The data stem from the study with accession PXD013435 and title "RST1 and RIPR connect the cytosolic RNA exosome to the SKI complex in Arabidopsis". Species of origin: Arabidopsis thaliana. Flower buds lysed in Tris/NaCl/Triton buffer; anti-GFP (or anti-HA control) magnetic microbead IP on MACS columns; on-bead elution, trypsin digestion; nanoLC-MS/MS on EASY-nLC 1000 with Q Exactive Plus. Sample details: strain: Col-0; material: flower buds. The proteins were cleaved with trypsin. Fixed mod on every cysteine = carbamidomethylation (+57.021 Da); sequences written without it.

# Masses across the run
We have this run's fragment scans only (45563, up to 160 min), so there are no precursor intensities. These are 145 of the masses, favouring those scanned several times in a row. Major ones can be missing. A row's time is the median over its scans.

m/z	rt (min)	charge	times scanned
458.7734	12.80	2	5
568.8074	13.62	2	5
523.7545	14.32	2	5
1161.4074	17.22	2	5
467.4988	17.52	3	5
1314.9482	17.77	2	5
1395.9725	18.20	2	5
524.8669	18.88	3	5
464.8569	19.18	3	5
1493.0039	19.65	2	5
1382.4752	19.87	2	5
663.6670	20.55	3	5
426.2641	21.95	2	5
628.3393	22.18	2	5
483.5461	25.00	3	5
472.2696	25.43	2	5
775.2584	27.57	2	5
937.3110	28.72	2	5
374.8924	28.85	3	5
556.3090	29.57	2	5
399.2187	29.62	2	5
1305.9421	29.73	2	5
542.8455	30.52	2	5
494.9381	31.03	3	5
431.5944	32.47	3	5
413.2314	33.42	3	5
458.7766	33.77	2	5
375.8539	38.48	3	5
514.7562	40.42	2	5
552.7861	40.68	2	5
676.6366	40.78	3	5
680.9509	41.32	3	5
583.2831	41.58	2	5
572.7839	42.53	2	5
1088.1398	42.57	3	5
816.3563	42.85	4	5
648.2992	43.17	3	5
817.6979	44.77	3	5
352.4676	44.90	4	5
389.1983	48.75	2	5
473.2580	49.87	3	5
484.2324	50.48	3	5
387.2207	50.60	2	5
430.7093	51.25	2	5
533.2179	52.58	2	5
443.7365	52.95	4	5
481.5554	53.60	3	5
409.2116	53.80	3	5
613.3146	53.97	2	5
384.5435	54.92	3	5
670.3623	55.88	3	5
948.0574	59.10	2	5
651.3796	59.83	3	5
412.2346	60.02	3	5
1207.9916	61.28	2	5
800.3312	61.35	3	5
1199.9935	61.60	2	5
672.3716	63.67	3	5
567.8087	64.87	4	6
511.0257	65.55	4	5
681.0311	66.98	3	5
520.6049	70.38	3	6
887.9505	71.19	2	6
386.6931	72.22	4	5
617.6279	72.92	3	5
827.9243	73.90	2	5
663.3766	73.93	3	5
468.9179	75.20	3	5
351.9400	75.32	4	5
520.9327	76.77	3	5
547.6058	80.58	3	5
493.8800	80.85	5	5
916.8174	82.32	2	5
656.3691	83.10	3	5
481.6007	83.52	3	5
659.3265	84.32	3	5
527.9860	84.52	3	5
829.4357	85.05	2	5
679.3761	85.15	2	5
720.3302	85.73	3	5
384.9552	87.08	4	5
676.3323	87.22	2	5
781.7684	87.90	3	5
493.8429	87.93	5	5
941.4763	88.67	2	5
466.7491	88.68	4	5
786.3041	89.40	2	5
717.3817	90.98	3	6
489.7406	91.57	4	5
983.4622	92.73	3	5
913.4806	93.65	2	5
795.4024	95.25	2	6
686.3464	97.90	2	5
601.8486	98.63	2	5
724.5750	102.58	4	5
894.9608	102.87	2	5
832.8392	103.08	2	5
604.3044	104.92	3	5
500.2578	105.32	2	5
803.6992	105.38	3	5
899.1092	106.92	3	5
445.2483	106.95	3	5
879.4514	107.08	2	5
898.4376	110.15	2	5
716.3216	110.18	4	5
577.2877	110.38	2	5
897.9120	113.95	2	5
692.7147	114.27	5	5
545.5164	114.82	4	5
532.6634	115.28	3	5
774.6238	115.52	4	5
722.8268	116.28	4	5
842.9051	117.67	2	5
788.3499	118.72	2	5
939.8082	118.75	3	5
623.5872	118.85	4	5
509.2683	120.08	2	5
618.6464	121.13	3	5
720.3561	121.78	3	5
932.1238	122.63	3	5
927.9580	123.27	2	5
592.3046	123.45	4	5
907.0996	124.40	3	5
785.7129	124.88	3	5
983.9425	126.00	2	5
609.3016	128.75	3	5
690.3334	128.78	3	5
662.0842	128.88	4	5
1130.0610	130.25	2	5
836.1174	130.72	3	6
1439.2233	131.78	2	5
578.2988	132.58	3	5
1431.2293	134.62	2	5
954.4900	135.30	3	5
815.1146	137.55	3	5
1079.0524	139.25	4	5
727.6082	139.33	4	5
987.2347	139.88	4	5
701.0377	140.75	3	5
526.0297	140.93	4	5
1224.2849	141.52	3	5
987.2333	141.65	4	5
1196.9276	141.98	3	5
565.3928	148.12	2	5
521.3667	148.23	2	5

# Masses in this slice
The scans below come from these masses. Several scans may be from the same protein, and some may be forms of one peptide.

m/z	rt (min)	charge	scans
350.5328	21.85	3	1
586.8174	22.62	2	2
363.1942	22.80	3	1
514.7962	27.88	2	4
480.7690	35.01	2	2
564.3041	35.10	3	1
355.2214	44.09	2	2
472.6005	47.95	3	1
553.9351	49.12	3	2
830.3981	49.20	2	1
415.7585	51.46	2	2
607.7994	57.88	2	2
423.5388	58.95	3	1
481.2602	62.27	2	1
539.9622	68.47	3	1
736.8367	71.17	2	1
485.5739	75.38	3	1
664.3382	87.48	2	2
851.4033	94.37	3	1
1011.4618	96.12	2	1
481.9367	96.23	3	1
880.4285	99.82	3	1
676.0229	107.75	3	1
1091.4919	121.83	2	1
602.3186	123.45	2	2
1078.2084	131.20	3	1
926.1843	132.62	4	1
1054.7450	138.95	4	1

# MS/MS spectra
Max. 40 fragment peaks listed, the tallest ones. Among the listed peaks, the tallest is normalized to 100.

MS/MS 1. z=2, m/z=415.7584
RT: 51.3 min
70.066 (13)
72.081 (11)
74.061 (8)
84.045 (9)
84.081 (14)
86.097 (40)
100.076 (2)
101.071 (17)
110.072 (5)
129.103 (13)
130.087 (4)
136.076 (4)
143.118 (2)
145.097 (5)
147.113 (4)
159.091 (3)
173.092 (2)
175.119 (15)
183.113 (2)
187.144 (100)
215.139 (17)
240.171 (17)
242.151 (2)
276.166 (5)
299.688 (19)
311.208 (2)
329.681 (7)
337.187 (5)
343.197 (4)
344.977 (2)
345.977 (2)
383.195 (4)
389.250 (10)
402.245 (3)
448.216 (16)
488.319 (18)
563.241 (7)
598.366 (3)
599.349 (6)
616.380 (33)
Candidate: TIQVITR
Confidence in the match: highly likely, 95%
Protein: Subtilisin-like protease SBT1.6 (SBT1.6, O49607)
Fragment matches:
- 72.081: immonium V
- 74.061: a1
- 84.045: immonium Q-NH3
- 86.097: immonium L/I
- 101.071: immonium Q
- 175.119: y1
- 187.144: a2
- 215.139: b2
- 242.151: internal-IQ
- 276.166: y2
- 299.688: y5-H2O²⁺
- 343.197: b3
- 389.250: y3
- 488.319: y4
- 598.366: y5-H2O
- 599.349: y5-NH3
- 616.380: y5

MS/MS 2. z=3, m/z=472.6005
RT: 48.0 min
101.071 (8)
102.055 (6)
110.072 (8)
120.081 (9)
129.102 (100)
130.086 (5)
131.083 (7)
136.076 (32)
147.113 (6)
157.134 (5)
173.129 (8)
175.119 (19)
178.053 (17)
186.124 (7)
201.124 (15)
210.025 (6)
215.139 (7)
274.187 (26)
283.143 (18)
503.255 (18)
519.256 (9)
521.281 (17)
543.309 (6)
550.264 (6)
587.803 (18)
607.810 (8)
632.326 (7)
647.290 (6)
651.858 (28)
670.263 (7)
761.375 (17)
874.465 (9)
Candidate: IKDGKLELEQSR
Confidence in the match: almost certain, 98%
Protein: Aminopeptidase M1 (APM1, Q8VZH2)
Fragment matches:
- 101.071: immonium Q
- 102.055: immonium E
- 175.119: y1
- 519.256: y4
- 521.281: y9-H2O²⁺
- 587.803: y10²⁺
- 632.326: y5
- 651.858: y11²⁺
- 761.375: y6
- 874.465: y7

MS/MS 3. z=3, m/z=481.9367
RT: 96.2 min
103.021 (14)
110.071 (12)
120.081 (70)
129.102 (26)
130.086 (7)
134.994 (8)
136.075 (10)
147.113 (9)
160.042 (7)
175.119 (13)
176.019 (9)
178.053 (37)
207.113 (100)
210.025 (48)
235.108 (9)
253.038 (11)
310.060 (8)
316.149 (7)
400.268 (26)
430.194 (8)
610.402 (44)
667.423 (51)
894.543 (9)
Candidate: SFSDLNLGPIPKR
Confidence in the match: almost certain, 99%
Protein: Subtilisin-like protease SBT1.6 (SBT1.6, O49607)
Fragment matches:
- 120.081: immonium F
- 175.119: y1
- 207.113: a2
- 235.108: b2
- 316.149: internal-SDL
- 400.268: y3
- 430.194: internal-SDLN
- 610.402: y5
- 667.423: y6
- 894.543: y8

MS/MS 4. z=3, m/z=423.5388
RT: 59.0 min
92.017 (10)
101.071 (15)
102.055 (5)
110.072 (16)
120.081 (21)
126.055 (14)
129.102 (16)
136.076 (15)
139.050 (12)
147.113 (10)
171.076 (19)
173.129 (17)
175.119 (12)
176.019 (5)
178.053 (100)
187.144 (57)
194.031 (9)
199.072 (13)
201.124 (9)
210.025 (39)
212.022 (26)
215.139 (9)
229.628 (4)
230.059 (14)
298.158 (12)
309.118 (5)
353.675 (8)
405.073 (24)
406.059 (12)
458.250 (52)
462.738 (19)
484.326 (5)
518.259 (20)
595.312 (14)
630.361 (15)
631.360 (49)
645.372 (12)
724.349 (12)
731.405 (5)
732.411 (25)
Candidate: ESQSIEHPWR
Confidence in the match: almost certain, 99%
Protein: Sugar transport protein 1 (STP1, P23586)
Fragment matches:
- 101.071: immonium Q
- 102.055: a1
- 110.072: immonium H
- 175.119: y1
- 199.072: b2-H2O
- 229.628: y3²⁺
- 298.158: y4²⁺
- 353.675: y5-H2O²⁺
- 458.250: y3
- 462.738: y7²⁺
- 595.312: y4
- 724.349: y5

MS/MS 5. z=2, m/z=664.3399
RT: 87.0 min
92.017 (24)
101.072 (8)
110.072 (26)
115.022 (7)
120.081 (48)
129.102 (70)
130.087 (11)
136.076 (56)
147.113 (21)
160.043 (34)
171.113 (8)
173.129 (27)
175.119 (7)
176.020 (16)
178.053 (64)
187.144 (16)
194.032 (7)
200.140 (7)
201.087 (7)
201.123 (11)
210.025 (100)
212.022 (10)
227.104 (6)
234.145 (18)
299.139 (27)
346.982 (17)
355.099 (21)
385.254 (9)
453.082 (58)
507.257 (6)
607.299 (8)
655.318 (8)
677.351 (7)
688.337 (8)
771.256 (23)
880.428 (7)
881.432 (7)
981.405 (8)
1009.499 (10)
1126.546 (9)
Candidate: no confident match

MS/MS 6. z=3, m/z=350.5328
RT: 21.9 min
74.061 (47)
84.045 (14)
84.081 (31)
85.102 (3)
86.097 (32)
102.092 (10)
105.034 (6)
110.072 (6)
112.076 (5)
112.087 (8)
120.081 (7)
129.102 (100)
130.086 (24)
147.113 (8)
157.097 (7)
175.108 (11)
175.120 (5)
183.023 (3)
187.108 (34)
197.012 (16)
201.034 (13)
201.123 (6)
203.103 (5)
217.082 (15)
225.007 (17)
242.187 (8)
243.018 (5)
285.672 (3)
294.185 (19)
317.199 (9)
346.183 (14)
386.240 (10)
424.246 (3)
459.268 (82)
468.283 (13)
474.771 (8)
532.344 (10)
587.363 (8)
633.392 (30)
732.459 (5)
Candidate: TTDVTGKVTK
Confidence in the match: almost certain, 99%
Protein: Elongation factor Tu, chloroplastic (TUFA, P17745)
Fragment matches:
- 74.061: y1²⁺
- 84.081: immonium K-NH3
- 129.102: y1-H2O
- 130.086: y1-NH3
- 147.113: y1
- 175.108: a2
- 203.103: b2
- 317.199: y6²⁺
- 386.240: internal-VTGK
- 424.246: y8²⁺
- 474.771: y9²⁺
- 532.344: y5
- 633.392: y6
- 732.459: y7

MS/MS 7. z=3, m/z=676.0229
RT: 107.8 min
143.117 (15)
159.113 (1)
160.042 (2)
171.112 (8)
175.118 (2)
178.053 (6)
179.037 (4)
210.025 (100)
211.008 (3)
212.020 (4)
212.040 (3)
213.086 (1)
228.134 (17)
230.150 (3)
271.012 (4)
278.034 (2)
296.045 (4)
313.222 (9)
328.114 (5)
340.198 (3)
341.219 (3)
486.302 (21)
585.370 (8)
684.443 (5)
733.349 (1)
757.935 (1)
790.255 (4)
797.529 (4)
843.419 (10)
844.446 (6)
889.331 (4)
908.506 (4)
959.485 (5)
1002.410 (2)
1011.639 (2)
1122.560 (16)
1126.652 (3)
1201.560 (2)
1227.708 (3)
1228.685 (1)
Candidate: AVGIPDDMTDDVIVVPNKK
Confidence in the match: almost certain, 99%
Protein: Putative polyol transporter 1 (PLT1, Q9XIH7) (or a close relative)
Fragment matches:
- 143.117: a2
- 171.112: b2
- 228.134: b3
- 313.222: a4
- 328.114: internal-PDD
- 340.198: internal-PNK
- 341.219: b4
- 486.302: y4
- 585.370: y5
- 684.443: y6
- 797.529: y7
- 843.419: y15²⁺
- 1011.639: y9
- 1126.652: y10
- 1227.708: y11

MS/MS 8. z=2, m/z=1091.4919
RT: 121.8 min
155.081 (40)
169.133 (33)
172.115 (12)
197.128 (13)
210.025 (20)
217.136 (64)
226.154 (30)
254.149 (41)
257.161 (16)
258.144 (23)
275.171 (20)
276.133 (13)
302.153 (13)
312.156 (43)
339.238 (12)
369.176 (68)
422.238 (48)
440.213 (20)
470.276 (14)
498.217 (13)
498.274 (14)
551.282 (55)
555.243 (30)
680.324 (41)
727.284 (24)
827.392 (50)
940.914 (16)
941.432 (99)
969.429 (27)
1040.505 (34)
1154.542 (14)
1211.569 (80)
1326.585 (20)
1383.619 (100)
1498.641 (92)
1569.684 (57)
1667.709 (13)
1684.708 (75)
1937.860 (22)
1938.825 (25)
Candidate: MIGPVDADGDGNVNFEEFQK
Confidence in the match: almost certain, 99%
Protein: Probable calcium-binding protein CML27 (CML27, Q9LE22)
Fragment matches:
- 155.081: internal-GP
- 169.133: internal-PV-CO
- 197.128: internal-PV
- 217.136: a2
- 254.149: internal-GPV
- 257.161: y2-H2O
- 258.144: y2-NH3
- 275.171: y2
- 276.133: internal-FQ
- 302.153: b3
- 312.156: internal-PVD
- 369.176: internal-GPVD
- 422.238: y3
- 470.276: a5
- 498.217: internal-PVDAD
- 498.274: b5
- 551.282: y4
- 555.243: internal-PVDADG
- 680.324: y5
- 827.392: y6
- 940.914: y17²⁺
- 941.432: y7
- 969.429: y18²⁺
- 1040.505: y8
- 1154.542: y9
- 1211.569: y10
- 1326.585: y11
- 1383.619: y12
- 1498.641: y13
- 1569.684: y14
- 1684.708: y15
- 1937.860: y18

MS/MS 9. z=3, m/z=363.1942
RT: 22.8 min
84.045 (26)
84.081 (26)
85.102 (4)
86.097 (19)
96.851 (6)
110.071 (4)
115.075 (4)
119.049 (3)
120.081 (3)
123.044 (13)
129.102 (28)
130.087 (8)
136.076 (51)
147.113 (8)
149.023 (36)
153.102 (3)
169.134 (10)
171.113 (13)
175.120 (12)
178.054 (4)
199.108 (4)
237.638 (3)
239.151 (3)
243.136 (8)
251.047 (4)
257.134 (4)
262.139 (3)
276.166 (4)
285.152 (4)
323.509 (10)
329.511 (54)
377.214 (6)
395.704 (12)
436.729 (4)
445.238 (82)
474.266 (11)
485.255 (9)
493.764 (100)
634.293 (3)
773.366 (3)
Candidate: TPVRCPTTR
Confidence in the match: almost certain, 99%
Protein: Subtilisin-like protease SBT1.6 (SBT1.6, O49607)
Fragment matches:
- 171.113: a2
- 175.120: y1
- 199.108: b2
- 237.638: y4²⁺
- 276.166: y2
- 329.511: y8³⁺
- 377.214: y3
- 395.704: y6²⁺
- 436.729: y7-NH3²⁺
- 445.238: y7²⁺
- 474.266: y4
- 485.255: y8-NH3²⁺
- 493.764: y8²⁺
- 634.293: y5
- 773.366: y6-NH3

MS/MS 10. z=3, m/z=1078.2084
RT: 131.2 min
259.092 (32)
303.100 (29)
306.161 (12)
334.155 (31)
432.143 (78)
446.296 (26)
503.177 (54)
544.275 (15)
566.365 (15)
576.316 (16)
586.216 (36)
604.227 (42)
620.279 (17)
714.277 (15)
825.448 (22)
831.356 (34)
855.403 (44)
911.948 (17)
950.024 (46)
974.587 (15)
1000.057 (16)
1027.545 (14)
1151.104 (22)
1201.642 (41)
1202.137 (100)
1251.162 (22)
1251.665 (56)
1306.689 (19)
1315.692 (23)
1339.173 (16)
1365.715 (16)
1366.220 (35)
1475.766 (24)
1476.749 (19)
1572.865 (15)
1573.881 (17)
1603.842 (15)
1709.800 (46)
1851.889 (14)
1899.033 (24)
Candidate: [+42.0106]-MEEATQVTSSEVPVVKGDVDDLKTADISVK
Confidence in the match: highly likely, 90%
Protein: WIT1/2 N-terminal helical bundle domain-containing protein (AXX17_At2g28560, A0A178VW20)
Fragment matches:
- 259.092: internal-EE
- 303.100: b2
- 432.143: b3
- 446.296: y4
- 503.177: b4
- 586.216: b5-H2O
- 604.227: b5
- 714.277: b6-H2O
- 831.356: b7
- 950.024: y18²⁺
- 974.587: y9
- 1151.104: y22²⁺
- 1201.642: y23²⁺
- 1202.137: y23²⁺ M+1
- 1251.162: y24²⁺
- 1251.665: y24²⁺ M+1
- 1306.689: y25-NH3²⁺
- 1365.715: y26²⁺
- 1366.220: y26²⁺ M+1
- 1475.766: y14
- 1603.842: y15
- 1899.033: y18

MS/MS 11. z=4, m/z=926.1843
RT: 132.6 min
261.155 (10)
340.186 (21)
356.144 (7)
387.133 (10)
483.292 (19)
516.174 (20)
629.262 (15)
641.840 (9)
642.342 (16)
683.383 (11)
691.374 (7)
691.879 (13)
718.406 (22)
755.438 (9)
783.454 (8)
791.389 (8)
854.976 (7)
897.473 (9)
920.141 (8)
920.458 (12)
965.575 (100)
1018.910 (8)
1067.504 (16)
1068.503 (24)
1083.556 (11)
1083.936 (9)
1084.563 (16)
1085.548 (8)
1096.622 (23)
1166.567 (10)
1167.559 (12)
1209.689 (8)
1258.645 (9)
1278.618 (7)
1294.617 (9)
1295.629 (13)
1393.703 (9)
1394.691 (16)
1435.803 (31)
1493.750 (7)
Candidate: CPEEIGAGDQGHMFGYATDETPELMPLSHVLATK
Confidence in the match: highly likely, 90%
Protein: S-adenosylmethionine synthase 1 (SAM1, P23686)
Fragment matches:
- 340.186: internal-PEL
- 356.144: internal-PEE
- 387.133: b3
- 483.292: y9²⁺
- 516.174: b4
- 629.262: b5
- 718.406: y13²⁺
- 755.438: y7
- 965.575: y9
- 1018.910: b19²⁺
- 1096.622: y10
- 1209.689: y11
- 1294.617: y23²⁺
- 1435.803: y13
Likely co-fragmented peptide: RGQVLEVDGEKAVVQVFEGTSGIDNK, charge 3, m/z 925.49; its peaks: y2 261.155, b6 683.383, y8 791.389, b8 897.473, y10 1067.504, y11 1166.567

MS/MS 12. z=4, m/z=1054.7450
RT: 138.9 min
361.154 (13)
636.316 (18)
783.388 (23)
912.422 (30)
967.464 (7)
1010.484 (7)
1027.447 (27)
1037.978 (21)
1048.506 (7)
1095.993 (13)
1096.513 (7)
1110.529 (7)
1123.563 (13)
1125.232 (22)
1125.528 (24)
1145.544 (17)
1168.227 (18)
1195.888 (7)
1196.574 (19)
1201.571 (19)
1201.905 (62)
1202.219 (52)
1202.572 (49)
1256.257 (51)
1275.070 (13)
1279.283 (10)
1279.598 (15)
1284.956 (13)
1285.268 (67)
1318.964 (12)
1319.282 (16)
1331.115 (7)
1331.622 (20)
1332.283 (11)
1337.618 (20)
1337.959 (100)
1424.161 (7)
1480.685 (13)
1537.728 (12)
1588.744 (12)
Candidate: AMGTSYTETELNRVLEEVDTDRDGYINLDEFSTLCR at M+3
Confidence in the match: more likely than not, 70%
Other candidates: AMGTSYTETELN[+0.9840]RVLEEVDTDRDGYINLDEFSTLCR at M+2 [less likely, 20%]; something unlisted [less likely, 10%]
A deamidated peptide is hard to tell from a heavier isotope of the unmodified one.
Protein: Probable calcium-binding protein CML27 (CML27, Q9LE22)
Fragment matches (first sequence):
- 361.154: b4
- 636.316: y5
- 783.388: y6
- 912.422: y7
- 1010.484: y25³⁺
- 1027.447: y8
- 1037.978: y17²⁺
- 1201.571: y30³⁺
- 1201.905: y30³⁺ M+1
- 1284.956: y32³⁺
- 1337.618: y34³⁺
- 1337.959: y34³⁺ M+1

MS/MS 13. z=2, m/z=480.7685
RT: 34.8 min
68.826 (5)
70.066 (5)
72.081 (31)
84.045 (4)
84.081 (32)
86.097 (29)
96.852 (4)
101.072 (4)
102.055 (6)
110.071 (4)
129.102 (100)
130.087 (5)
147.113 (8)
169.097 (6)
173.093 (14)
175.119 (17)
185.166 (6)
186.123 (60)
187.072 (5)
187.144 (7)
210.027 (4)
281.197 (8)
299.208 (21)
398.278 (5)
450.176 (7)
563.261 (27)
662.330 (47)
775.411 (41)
Candidate: GKIVICDR
Confidence in the match: almost certain, 99%
Protein: Subtilisin-like protease SBT1.6 (SBT1.6, O49607) (or a close relative)
Fragment matches:
- 72.081: immonium V
- 84.081: immonium K-NH3
- 86.097: immonium L/I
- 169.097: b2-NH3
- 175.119: y1
- 186.123: b2
- 281.197: b3-H2O
- 299.208: b3
- 398.278: b4
- 450.176: y3
- 563.261: y4
- 662.330: y5
- 775.411: y6

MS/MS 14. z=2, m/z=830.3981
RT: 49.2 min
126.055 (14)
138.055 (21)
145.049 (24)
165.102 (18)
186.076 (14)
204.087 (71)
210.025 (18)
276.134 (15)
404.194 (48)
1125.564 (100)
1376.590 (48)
Candidate: FQQMPAQPNEEKGR
Confidence in the match: about even, 60%
Other candidates: something unlisted [about even, 40%]
Protein: Tobamovirus multiplication protein 2A (TOM2A, Q9C5W7), if the peptide is right
Fragment matches:
- 276.134: b2
- 404.194: b3
- 1125.564: y10

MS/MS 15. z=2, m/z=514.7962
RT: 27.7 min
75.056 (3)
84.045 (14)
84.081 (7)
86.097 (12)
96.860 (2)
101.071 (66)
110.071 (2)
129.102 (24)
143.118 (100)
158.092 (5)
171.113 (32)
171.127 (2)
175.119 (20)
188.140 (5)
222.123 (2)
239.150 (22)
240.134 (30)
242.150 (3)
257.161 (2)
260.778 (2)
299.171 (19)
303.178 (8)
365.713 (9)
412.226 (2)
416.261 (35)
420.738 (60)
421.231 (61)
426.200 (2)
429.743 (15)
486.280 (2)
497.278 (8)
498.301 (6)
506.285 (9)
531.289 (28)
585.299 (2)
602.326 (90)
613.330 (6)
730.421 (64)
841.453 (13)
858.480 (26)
Candidate: GIQKADIQR
Confidence in the match: almost certain, 99%
Protein: Elongation factor Tu, chloroplastic (TUFA, P17745)
Fragment matches:
- 84.045: immonium Q-NH3
- 84.081: immonium K-NH3
- 86.097: immonium L/I
- 101.071: immonium Q
- 143.118: a2
- 158.092: y1-NH3
- 171.113: b2
- 175.119: y1
- 242.150: internal-IQ
- 257.161: internal-QK
- 299.171: b3
- 303.178: y2
- 365.713: y6²⁺
- 416.261: y3
- 420.738: y7-H2O²⁺
- 421.231: y7-NH3²⁺
- 429.743: y7²⁺
- 498.301: b5
- 506.285: prec-NH3²⁺
- 531.289: y4
- 585.299: y5-NH3
- 602.326: y5
- 613.330: b6
- 730.421: y6
- 841.453: y7-NH3
- 858.480: y7

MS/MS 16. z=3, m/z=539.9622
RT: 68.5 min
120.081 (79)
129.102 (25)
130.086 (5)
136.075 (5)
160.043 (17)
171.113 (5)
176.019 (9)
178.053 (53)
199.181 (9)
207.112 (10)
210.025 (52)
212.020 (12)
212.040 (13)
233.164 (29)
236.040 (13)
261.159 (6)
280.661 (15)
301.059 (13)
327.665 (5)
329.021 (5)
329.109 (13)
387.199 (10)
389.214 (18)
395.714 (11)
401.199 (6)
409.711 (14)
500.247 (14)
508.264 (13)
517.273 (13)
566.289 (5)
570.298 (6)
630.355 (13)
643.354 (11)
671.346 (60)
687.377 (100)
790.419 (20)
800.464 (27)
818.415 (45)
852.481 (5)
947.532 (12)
Candidate: TTRSPQFLGLQNQK
Confidence in the match: highly likely, 90%
Protein: Subtilisin-like protease SBT1.6 (SBT1.6, O49607)
Fragment matches:
- 120.081: immonium F
- 129.102: y1-H2O
- 130.086: y1-NH3
- 171.113: internal-LG
- 233.164: internal-FL-CO
- 261.159: internal-FL
- 327.665: b6-NH3²⁺
- 389.214: y3
- 401.199: b7-NH3²⁺
- 409.711: b7²⁺
- 500.247: y4-NH3
- 517.273: y4
- 630.355: y5
- 643.354: a6
- 671.346: b6
- 687.377: y6
- 790.419: a7
- 800.464: y7
- 818.415: b7
- 947.532: y8

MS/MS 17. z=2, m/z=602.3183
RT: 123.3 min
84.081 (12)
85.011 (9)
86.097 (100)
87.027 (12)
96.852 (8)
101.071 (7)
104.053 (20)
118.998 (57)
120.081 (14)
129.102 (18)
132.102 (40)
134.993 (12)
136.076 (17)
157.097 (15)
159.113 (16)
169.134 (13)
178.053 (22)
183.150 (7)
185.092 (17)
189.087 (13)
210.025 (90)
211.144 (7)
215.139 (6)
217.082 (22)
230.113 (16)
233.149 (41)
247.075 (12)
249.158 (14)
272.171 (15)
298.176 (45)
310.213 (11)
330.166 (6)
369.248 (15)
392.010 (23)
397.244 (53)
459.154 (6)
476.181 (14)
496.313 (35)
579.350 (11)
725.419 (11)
Candidate: SPIVVTQMDTL
Confidence in the match: almost certain, 99%
Protein: Subtilisin-like protease SBT1.6 (SBT1.6, O49607)
Fragment matches:
- 86.097: immonium L/I
- 101.071: immonium Q
- 104.053: immonium M
- 132.102: y1
- 157.097: a2
- 183.150: internal-PI-CO
- 185.092: b2
- 189.087: internal-DT-CO
- 211.144: internal-PI
- 215.139: y2-H2O
- 217.082: internal-DT
- 230.113: internal-TQ
- 233.149: y2
- 247.075: internal-MD
- 298.176: b3
- 310.213: internal-PIV
- 330.166: y3-H2O
- 369.248: a4
- 397.244: b4
- 476.181: internal-TQMD
- 496.313: b5
- 579.350: b6-H2O
- 725.419: b7

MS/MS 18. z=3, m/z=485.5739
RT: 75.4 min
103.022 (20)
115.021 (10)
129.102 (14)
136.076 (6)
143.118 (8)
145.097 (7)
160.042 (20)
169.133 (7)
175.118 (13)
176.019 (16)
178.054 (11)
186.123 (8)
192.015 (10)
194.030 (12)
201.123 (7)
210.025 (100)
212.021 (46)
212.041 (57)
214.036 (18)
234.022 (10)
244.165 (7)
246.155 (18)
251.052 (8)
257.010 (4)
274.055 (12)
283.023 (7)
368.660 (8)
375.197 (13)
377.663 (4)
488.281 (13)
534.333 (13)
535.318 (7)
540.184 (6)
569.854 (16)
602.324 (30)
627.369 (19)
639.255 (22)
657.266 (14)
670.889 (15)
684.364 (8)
Candidate: DSMHSVPVNLEAR
Confidence in the match: almost certain, 99%
Protein: Callose synthase 12 (CALS12, Q9ZT82)
Fragment matches:
- 175.118: y1
- 246.155: y2
- 368.660: b7-H2O²⁺
- 375.197: y3
- 377.663: b7²⁺
- 488.281: y4
- 540.184: b5-H2O
- 602.324: y5
- 639.255: b6-H2O
- 657.266: b6
- 684.364: y6-NH3

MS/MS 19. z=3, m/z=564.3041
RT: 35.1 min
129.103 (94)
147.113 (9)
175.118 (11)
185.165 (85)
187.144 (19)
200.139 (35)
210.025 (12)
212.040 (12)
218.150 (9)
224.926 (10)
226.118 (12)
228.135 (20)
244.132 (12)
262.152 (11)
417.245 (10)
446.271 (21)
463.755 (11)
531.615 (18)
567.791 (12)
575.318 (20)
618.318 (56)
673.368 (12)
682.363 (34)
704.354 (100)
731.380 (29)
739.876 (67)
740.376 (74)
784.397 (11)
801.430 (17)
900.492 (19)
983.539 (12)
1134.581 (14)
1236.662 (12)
Candidate: VLDKTSNTKEEAISR
Confidence in the match: almost certain, 99%
Protein: Putative polyol transporter 1 (PLT1, Q9XIH7) (or a close relative)
Fragment matches:
- 175.118: y1
- 185.165: a2
- 262.152: y2
- 446.271: y4
- 567.791: y10²⁺
- 575.318: y5
- 618.318: y11²⁺
- 673.368: y12-H2O²⁺
- 682.363: y12²⁺
- 704.354: y6
- 739.876: y13²⁺
- 740.376: y13²⁺ M+1
- 1134.581: y10

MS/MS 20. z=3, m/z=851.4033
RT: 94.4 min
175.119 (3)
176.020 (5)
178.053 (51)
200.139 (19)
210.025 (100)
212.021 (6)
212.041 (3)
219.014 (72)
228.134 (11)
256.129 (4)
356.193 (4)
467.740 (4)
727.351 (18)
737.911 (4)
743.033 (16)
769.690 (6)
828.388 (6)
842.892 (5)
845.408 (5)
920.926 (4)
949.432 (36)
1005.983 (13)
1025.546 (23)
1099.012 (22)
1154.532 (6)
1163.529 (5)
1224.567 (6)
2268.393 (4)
Candidate: NLQGELGGQSDGFVSENDRSSLSR
Confidence in the match: highly likely, 90%
Protein: Callose synthase 12 (CALS12, Q9ZT82)
Fragment matches:
- 175.119: y1
- 200.139: a2
- 228.134: b2
- 356.193: b3
- 467.740: y8²⁺
- 727.351: y13²⁺
- 828.388: y15²⁺
- 845.408: prec-H2O³⁺
- 920.926: y17²⁺
- 949.432: y18²⁺
- 1005.983: y19²⁺
- 1099.012: y21²⁺
- 1154.532: y22-NH3²⁺

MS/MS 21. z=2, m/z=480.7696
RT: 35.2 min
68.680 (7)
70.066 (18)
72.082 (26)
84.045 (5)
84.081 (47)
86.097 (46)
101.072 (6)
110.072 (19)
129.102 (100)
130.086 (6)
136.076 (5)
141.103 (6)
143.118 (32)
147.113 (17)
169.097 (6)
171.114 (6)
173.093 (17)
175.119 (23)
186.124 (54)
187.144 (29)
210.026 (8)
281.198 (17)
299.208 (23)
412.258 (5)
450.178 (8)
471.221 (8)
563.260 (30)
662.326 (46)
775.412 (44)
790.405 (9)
The same precursor as scan 13 and at about the same time. Recurring here: that scan's b2, b3, y1, y3, y4, y5 and y6.
Candidate: GKIVICDR
Confidence in the match: almost certain, 99%
Protein: Subtilisin-like protease SBT1.6 (SBT1.6, O49607) (or a close relative)
Fragment matches:
- 72.082: immonium V
- 84.081: immonium K-NH3
- 86.097: immonium L/I
- 169.097: b2-NH3
- 175.119: y1
- 186.124: b2
- 281.198: b3-H2O
- 299.208: b3
- 450.178: y3
- 563.260: y4
- 662.326: y5
- 775.412: y6

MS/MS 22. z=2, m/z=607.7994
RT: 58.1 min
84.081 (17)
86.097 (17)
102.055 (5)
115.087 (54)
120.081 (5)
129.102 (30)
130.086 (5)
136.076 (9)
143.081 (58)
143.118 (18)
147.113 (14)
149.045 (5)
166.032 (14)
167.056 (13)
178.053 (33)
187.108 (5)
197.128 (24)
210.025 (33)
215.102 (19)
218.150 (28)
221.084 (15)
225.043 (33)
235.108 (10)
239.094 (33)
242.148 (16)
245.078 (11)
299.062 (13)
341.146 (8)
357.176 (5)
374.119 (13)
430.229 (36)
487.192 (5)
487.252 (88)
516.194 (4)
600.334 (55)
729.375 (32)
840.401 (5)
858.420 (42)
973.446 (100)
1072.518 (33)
Candidate: AAVDEELGPDAK
Confidence in the match: almost certain, 99%
Protein: Pre-mRNA-processing factor 19 homolog 2 (PRP19B, O22785)
Fragment matches:
- 84.081: immonium K-NH3
- 86.097: immonium L/I
- 102.055: immonium E
- 115.087: a2
- 129.102: y1-H2O
- 130.086: y1-NH3
- 143.081: b2
- 147.113: y1
- 187.108: internal-VD-CO
- 215.102: internal-VD
- 218.150: y2
- 242.148: b3
- 245.078: internal-DE
- 341.146: internal-GPDA
- 357.176: b4
- 374.119: internal-DEE
- 430.229: y4
- 487.252: y5
- 600.334: y6
- 729.375: y7
- 840.401: y8-H2O
- 858.420: y8
- 973.446: y9
- 1072.518: y10

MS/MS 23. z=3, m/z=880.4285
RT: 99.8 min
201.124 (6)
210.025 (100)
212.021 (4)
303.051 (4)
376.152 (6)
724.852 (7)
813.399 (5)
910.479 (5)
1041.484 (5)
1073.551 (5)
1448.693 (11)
Candidate: SLIDESTGKSATPYDYGSGHLNLGR at M+1
Confidence in the match: about even, 60%
Other candidates: something unlisted [about even, 40%]
Protein: Subtilisin-like protease SBT1.6 (SBT1.6, O49607), if the peptide is right
Fragment matches:
- 201.124: b2
- 376.152: internal-PYD
- 724.852: y13²⁺
- 910.479: y9
- 1073.551: y10
- 1448.693: y13

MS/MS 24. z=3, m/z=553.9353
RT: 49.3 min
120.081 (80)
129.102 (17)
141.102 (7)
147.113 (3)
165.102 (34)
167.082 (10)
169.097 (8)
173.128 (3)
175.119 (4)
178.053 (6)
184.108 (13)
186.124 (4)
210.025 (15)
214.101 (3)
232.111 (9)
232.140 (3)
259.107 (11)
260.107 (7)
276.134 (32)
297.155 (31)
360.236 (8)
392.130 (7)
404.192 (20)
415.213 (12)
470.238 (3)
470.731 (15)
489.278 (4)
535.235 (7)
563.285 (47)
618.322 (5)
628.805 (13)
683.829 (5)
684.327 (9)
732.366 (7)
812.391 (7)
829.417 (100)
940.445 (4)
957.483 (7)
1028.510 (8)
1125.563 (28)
Candidate: FQQMPAQPNEEKGR
Confidence in the match: almost certain, 99%
Protein: Tobamovirus multiplication protein 2A (TOM2A, Q9C5W7)
Fragment matches:
- 120.081: immonium F
- 141.102: internal-PA-CO
- 169.097: internal-PA
- 175.119: y1
- 186.124: internal-KG
- 232.111: internal-QM-CO
- 232.140: y2
- 259.107: b2-NH3
- 260.107: internal-QM
- 276.134: b2
- 297.155: internal-PAQ
- 360.236: y3
- 404.192: b3
- 415.213: y7²⁺
- 470.238: y8-H2O²⁺
- 470.731: y8-NH3²⁺
- 489.278: y4
- 535.235: b4
- 563.285: y10²⁺
- 618.322: y5
- 628.805: y11²⁺
- 683.829: y12-H2O²⁺
- 684.327: y12-NH3²⁺
- 732.366: y6
- 812.391: y7-NH3
- 829.417: y7
- 940.445: y8-NH3
- 1028.510: y9
- 1125.563: y10

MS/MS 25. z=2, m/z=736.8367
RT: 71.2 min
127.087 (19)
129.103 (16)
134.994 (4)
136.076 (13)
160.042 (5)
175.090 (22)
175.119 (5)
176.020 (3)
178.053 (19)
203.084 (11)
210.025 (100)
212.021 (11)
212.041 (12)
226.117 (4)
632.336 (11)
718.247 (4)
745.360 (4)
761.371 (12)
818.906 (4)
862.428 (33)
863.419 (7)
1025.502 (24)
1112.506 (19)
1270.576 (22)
Candidate: AMGTSYTETELNR
Confidence in the match: almost certain, 99%
Protein: Probable calcium-binding protein CML27 (CML27, Q9LE22)
Fragment matches:
- 136.076: immonium Y
- 175.090: a2
- 175.119: y1
- 203.084: b2
- 632.336: y5
- 761.371: y6
- 862.428: y7
- 1025.502: y8
- 1112.506: y9
- 1270.576: y11

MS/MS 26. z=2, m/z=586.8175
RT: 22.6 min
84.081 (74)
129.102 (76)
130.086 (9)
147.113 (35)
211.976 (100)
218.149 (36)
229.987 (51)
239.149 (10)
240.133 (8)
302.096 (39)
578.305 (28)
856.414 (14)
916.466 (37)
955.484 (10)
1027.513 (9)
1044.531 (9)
Candidate: KQANVDEAVAK
Confidence in the match: almost certain, 99%
Protein: Short-chain dehydrogenase/reductase SDRA (SDRA, Q9S9W2)
Fragment matches:
- 84.081: immonium K-NH3
- 129.102: y1-H2O
- 130.086: y1-NH3
- 147.113: y1
- 218.149: y2
- 239.149: b2-H2O
- 240.133: b2-NH3
- 578.305: prec-NH3²⁺
- 856.414: b8
- 916.466: y9
- 955.484: b9
- 1044.531: y10

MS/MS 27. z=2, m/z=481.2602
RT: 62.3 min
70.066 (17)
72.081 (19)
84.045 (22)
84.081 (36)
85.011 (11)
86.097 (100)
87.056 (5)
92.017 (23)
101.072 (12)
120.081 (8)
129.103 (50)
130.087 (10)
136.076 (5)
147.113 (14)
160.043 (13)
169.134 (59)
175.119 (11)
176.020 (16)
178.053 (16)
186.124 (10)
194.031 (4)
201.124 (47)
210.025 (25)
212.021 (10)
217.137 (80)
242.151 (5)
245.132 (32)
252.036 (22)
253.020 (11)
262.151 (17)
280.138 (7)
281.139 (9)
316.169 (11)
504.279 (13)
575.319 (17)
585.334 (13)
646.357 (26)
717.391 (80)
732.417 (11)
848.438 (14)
Candidate: IMAAALESR
Confidence in the match: almost certain, 99%
Protein: Double-stranded RNA-binding protein 2 (DRB2, Q9SKN2)
Fragment matches:
- 84.045: immonium E-H2O
- 86.097: immonium L/I
- 175.119: y1
- 217.137: a2
- 245.132: b2
- 262.151: y2
- 316.169: b3
- 504.279: y4
- 575.319: y5
- 646.357: y6
- 717.391: y7
- 848.438: y8

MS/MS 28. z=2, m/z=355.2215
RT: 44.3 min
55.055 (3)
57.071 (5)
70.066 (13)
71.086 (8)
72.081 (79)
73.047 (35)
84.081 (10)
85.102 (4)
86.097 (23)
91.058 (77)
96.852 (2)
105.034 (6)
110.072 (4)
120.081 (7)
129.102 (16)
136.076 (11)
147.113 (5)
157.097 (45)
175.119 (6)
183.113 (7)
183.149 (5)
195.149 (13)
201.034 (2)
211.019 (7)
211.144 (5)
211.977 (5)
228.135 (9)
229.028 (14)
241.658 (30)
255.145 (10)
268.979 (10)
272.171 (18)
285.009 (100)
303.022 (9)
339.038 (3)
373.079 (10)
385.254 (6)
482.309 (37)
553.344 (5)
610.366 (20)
Candidate: VGAPLPR
Confidence in the match: almost certain, 99%
Protein: Double-stranded RNA-binding protein 2 (DRB2, Q9SKN2)
Fragment matches:
- 70.066: immonium P
- 72.081: immonium V
- 86.097: immonium L/I
- 129.102: a2
- 157.097: b2
- 175.119: y1
- 183.149: internal-PL-CO
- 211.144: internal-PL
- 228.135: b3
- 241.658: y4²⁺
- 255.145: y2-NH3
- 272.171: y2
- 385.254: y3
- 482.309: y4
- 553.344: y5
- 610.366: y6

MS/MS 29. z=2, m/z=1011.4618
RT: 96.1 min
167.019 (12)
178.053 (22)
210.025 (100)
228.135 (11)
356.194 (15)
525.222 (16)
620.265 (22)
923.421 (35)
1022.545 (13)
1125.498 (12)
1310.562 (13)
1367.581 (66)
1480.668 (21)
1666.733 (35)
Candidate: NLQGELGGQSDGFVSENDR
Confidence in the match: highly likely, 90%
Protein: Callose synthase 12 (CALS12, Q9ZT82)
Fragment matches:
- 228.135: b2
- 356.194: b3
- 620.265: y5
- 923.421: y8
- 1310.562: y12
- 1367.581: y13
- 1480.668: y14
- 1666.733: y16

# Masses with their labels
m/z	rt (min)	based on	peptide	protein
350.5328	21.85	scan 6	TTDVTGKVTK	TUFA
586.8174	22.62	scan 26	KQANVDEAVAK	SDRA
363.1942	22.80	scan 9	TPVRCPTTR	SBT1.6
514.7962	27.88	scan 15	GIQKADIQR	TUFA
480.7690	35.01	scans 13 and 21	GKIVICDR	SBT1.6 (or a close relative)
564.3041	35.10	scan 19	VLDKTSNTKEEAISR	PLT1 (or a close relative)
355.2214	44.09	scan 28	VGAPLPR	DRB2
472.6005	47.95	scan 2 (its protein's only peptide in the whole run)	IKDGKLELEQSR	APM1 (rests on one peptide)
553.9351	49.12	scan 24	FQQMPAQPNEEKGR	TOM2A
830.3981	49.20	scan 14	FQQMPAQPNEEKGR (uncertain)	TOM2A, if the peptide is right
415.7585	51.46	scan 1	TIQVITR	SBT1.6
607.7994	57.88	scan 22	AAVDEELGPDAK	PRP19B
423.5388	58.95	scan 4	ESQSIEHPWR	STP1
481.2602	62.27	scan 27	IMAAALESR	DRB2
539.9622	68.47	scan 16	TTRSPQFLGLQNQK	SBT1.6
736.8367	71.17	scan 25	AMGTSYTETELNR	CML27
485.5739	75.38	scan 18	DSMHSVPVNLEAR	CALS12
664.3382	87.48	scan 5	unassigned	-
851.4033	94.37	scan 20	NLQGELGGQSDGFVSENDRSSLSR	CALS12
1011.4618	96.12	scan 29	NLQGELGGQSDGFVSENDR	CALS12
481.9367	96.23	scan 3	SFSDLNLGPIPKR	SBT1.6
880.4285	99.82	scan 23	SLIDESTGKSATPYDYGSGHLNLGR at M+1 (uncertain)	SBT1.6, if the peptide is right
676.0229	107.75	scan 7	AVGIPDDMTDDVIVVPNKK	PLT1 (or a close relative)
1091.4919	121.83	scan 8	MIGPVDADGDGNVNFEEFQK	CML27
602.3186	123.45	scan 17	SPIVVTQMDTL	SBT1.6
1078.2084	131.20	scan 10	[+42.0106]-MEEATQVTSSEVPVVKGDVDDLKTADISVK	WIT1/2 N-terminal helical bundle domain-containing protein (A0A178VW20)
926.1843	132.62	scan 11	CPEEIGAGDQGHMFGYATDETPELMPLSHVLATK	SAM1
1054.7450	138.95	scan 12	AMGTSYTETELNRVLEEVDTDRDGYINLDEFSTLCR at M+3 (uncertain)	CML27

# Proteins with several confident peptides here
- Scans 1, 3, 9, 13, 16, 17 and 21: 6 peptides of Subtilisin-like protease SBT1.6 (SBT1.6, O49607). These scans cover residues 100-113, 140-152, 394-401, 632-647 and 754-764 of its 764 residues. 1 of the peptides could also come from a close relative. Scan 23 may belong here too.
- Scans 6 and 15: 2 peptides of Elongation factor Tu, chloroplastic (TUFA, P17745). These scans cover residues 358-366 and 412-421 of its 476 residues.
- Scans 7 and 19: 2 peptides of Putative polyol transporter 1 (PLT1, Q9XIH7). These scans cover residues 224-238 and 245-263 of its 511 residues. Each could also come from a close relative.
- Scans 8, 12 and 25: 3 peptides of Probable calcium-binding protein CML27 (CML27, Q9LE22). These scans cover residues 50-85 and 132-151 of its 170 residues.
- Scans 18, 20 and 29: 3 peptides of Callose synthase 12 (CALS12, Q9ZT82). These scans cover residues 872-884 and 1027-1050 of its 1780 residues.
- Scans 27 and 28: 2 peptides of Double-stranded RNA-binding protein 2 (DRB2, Q9SKN2). These scans cover residues 99-105 and 253-261 of its 434 residues.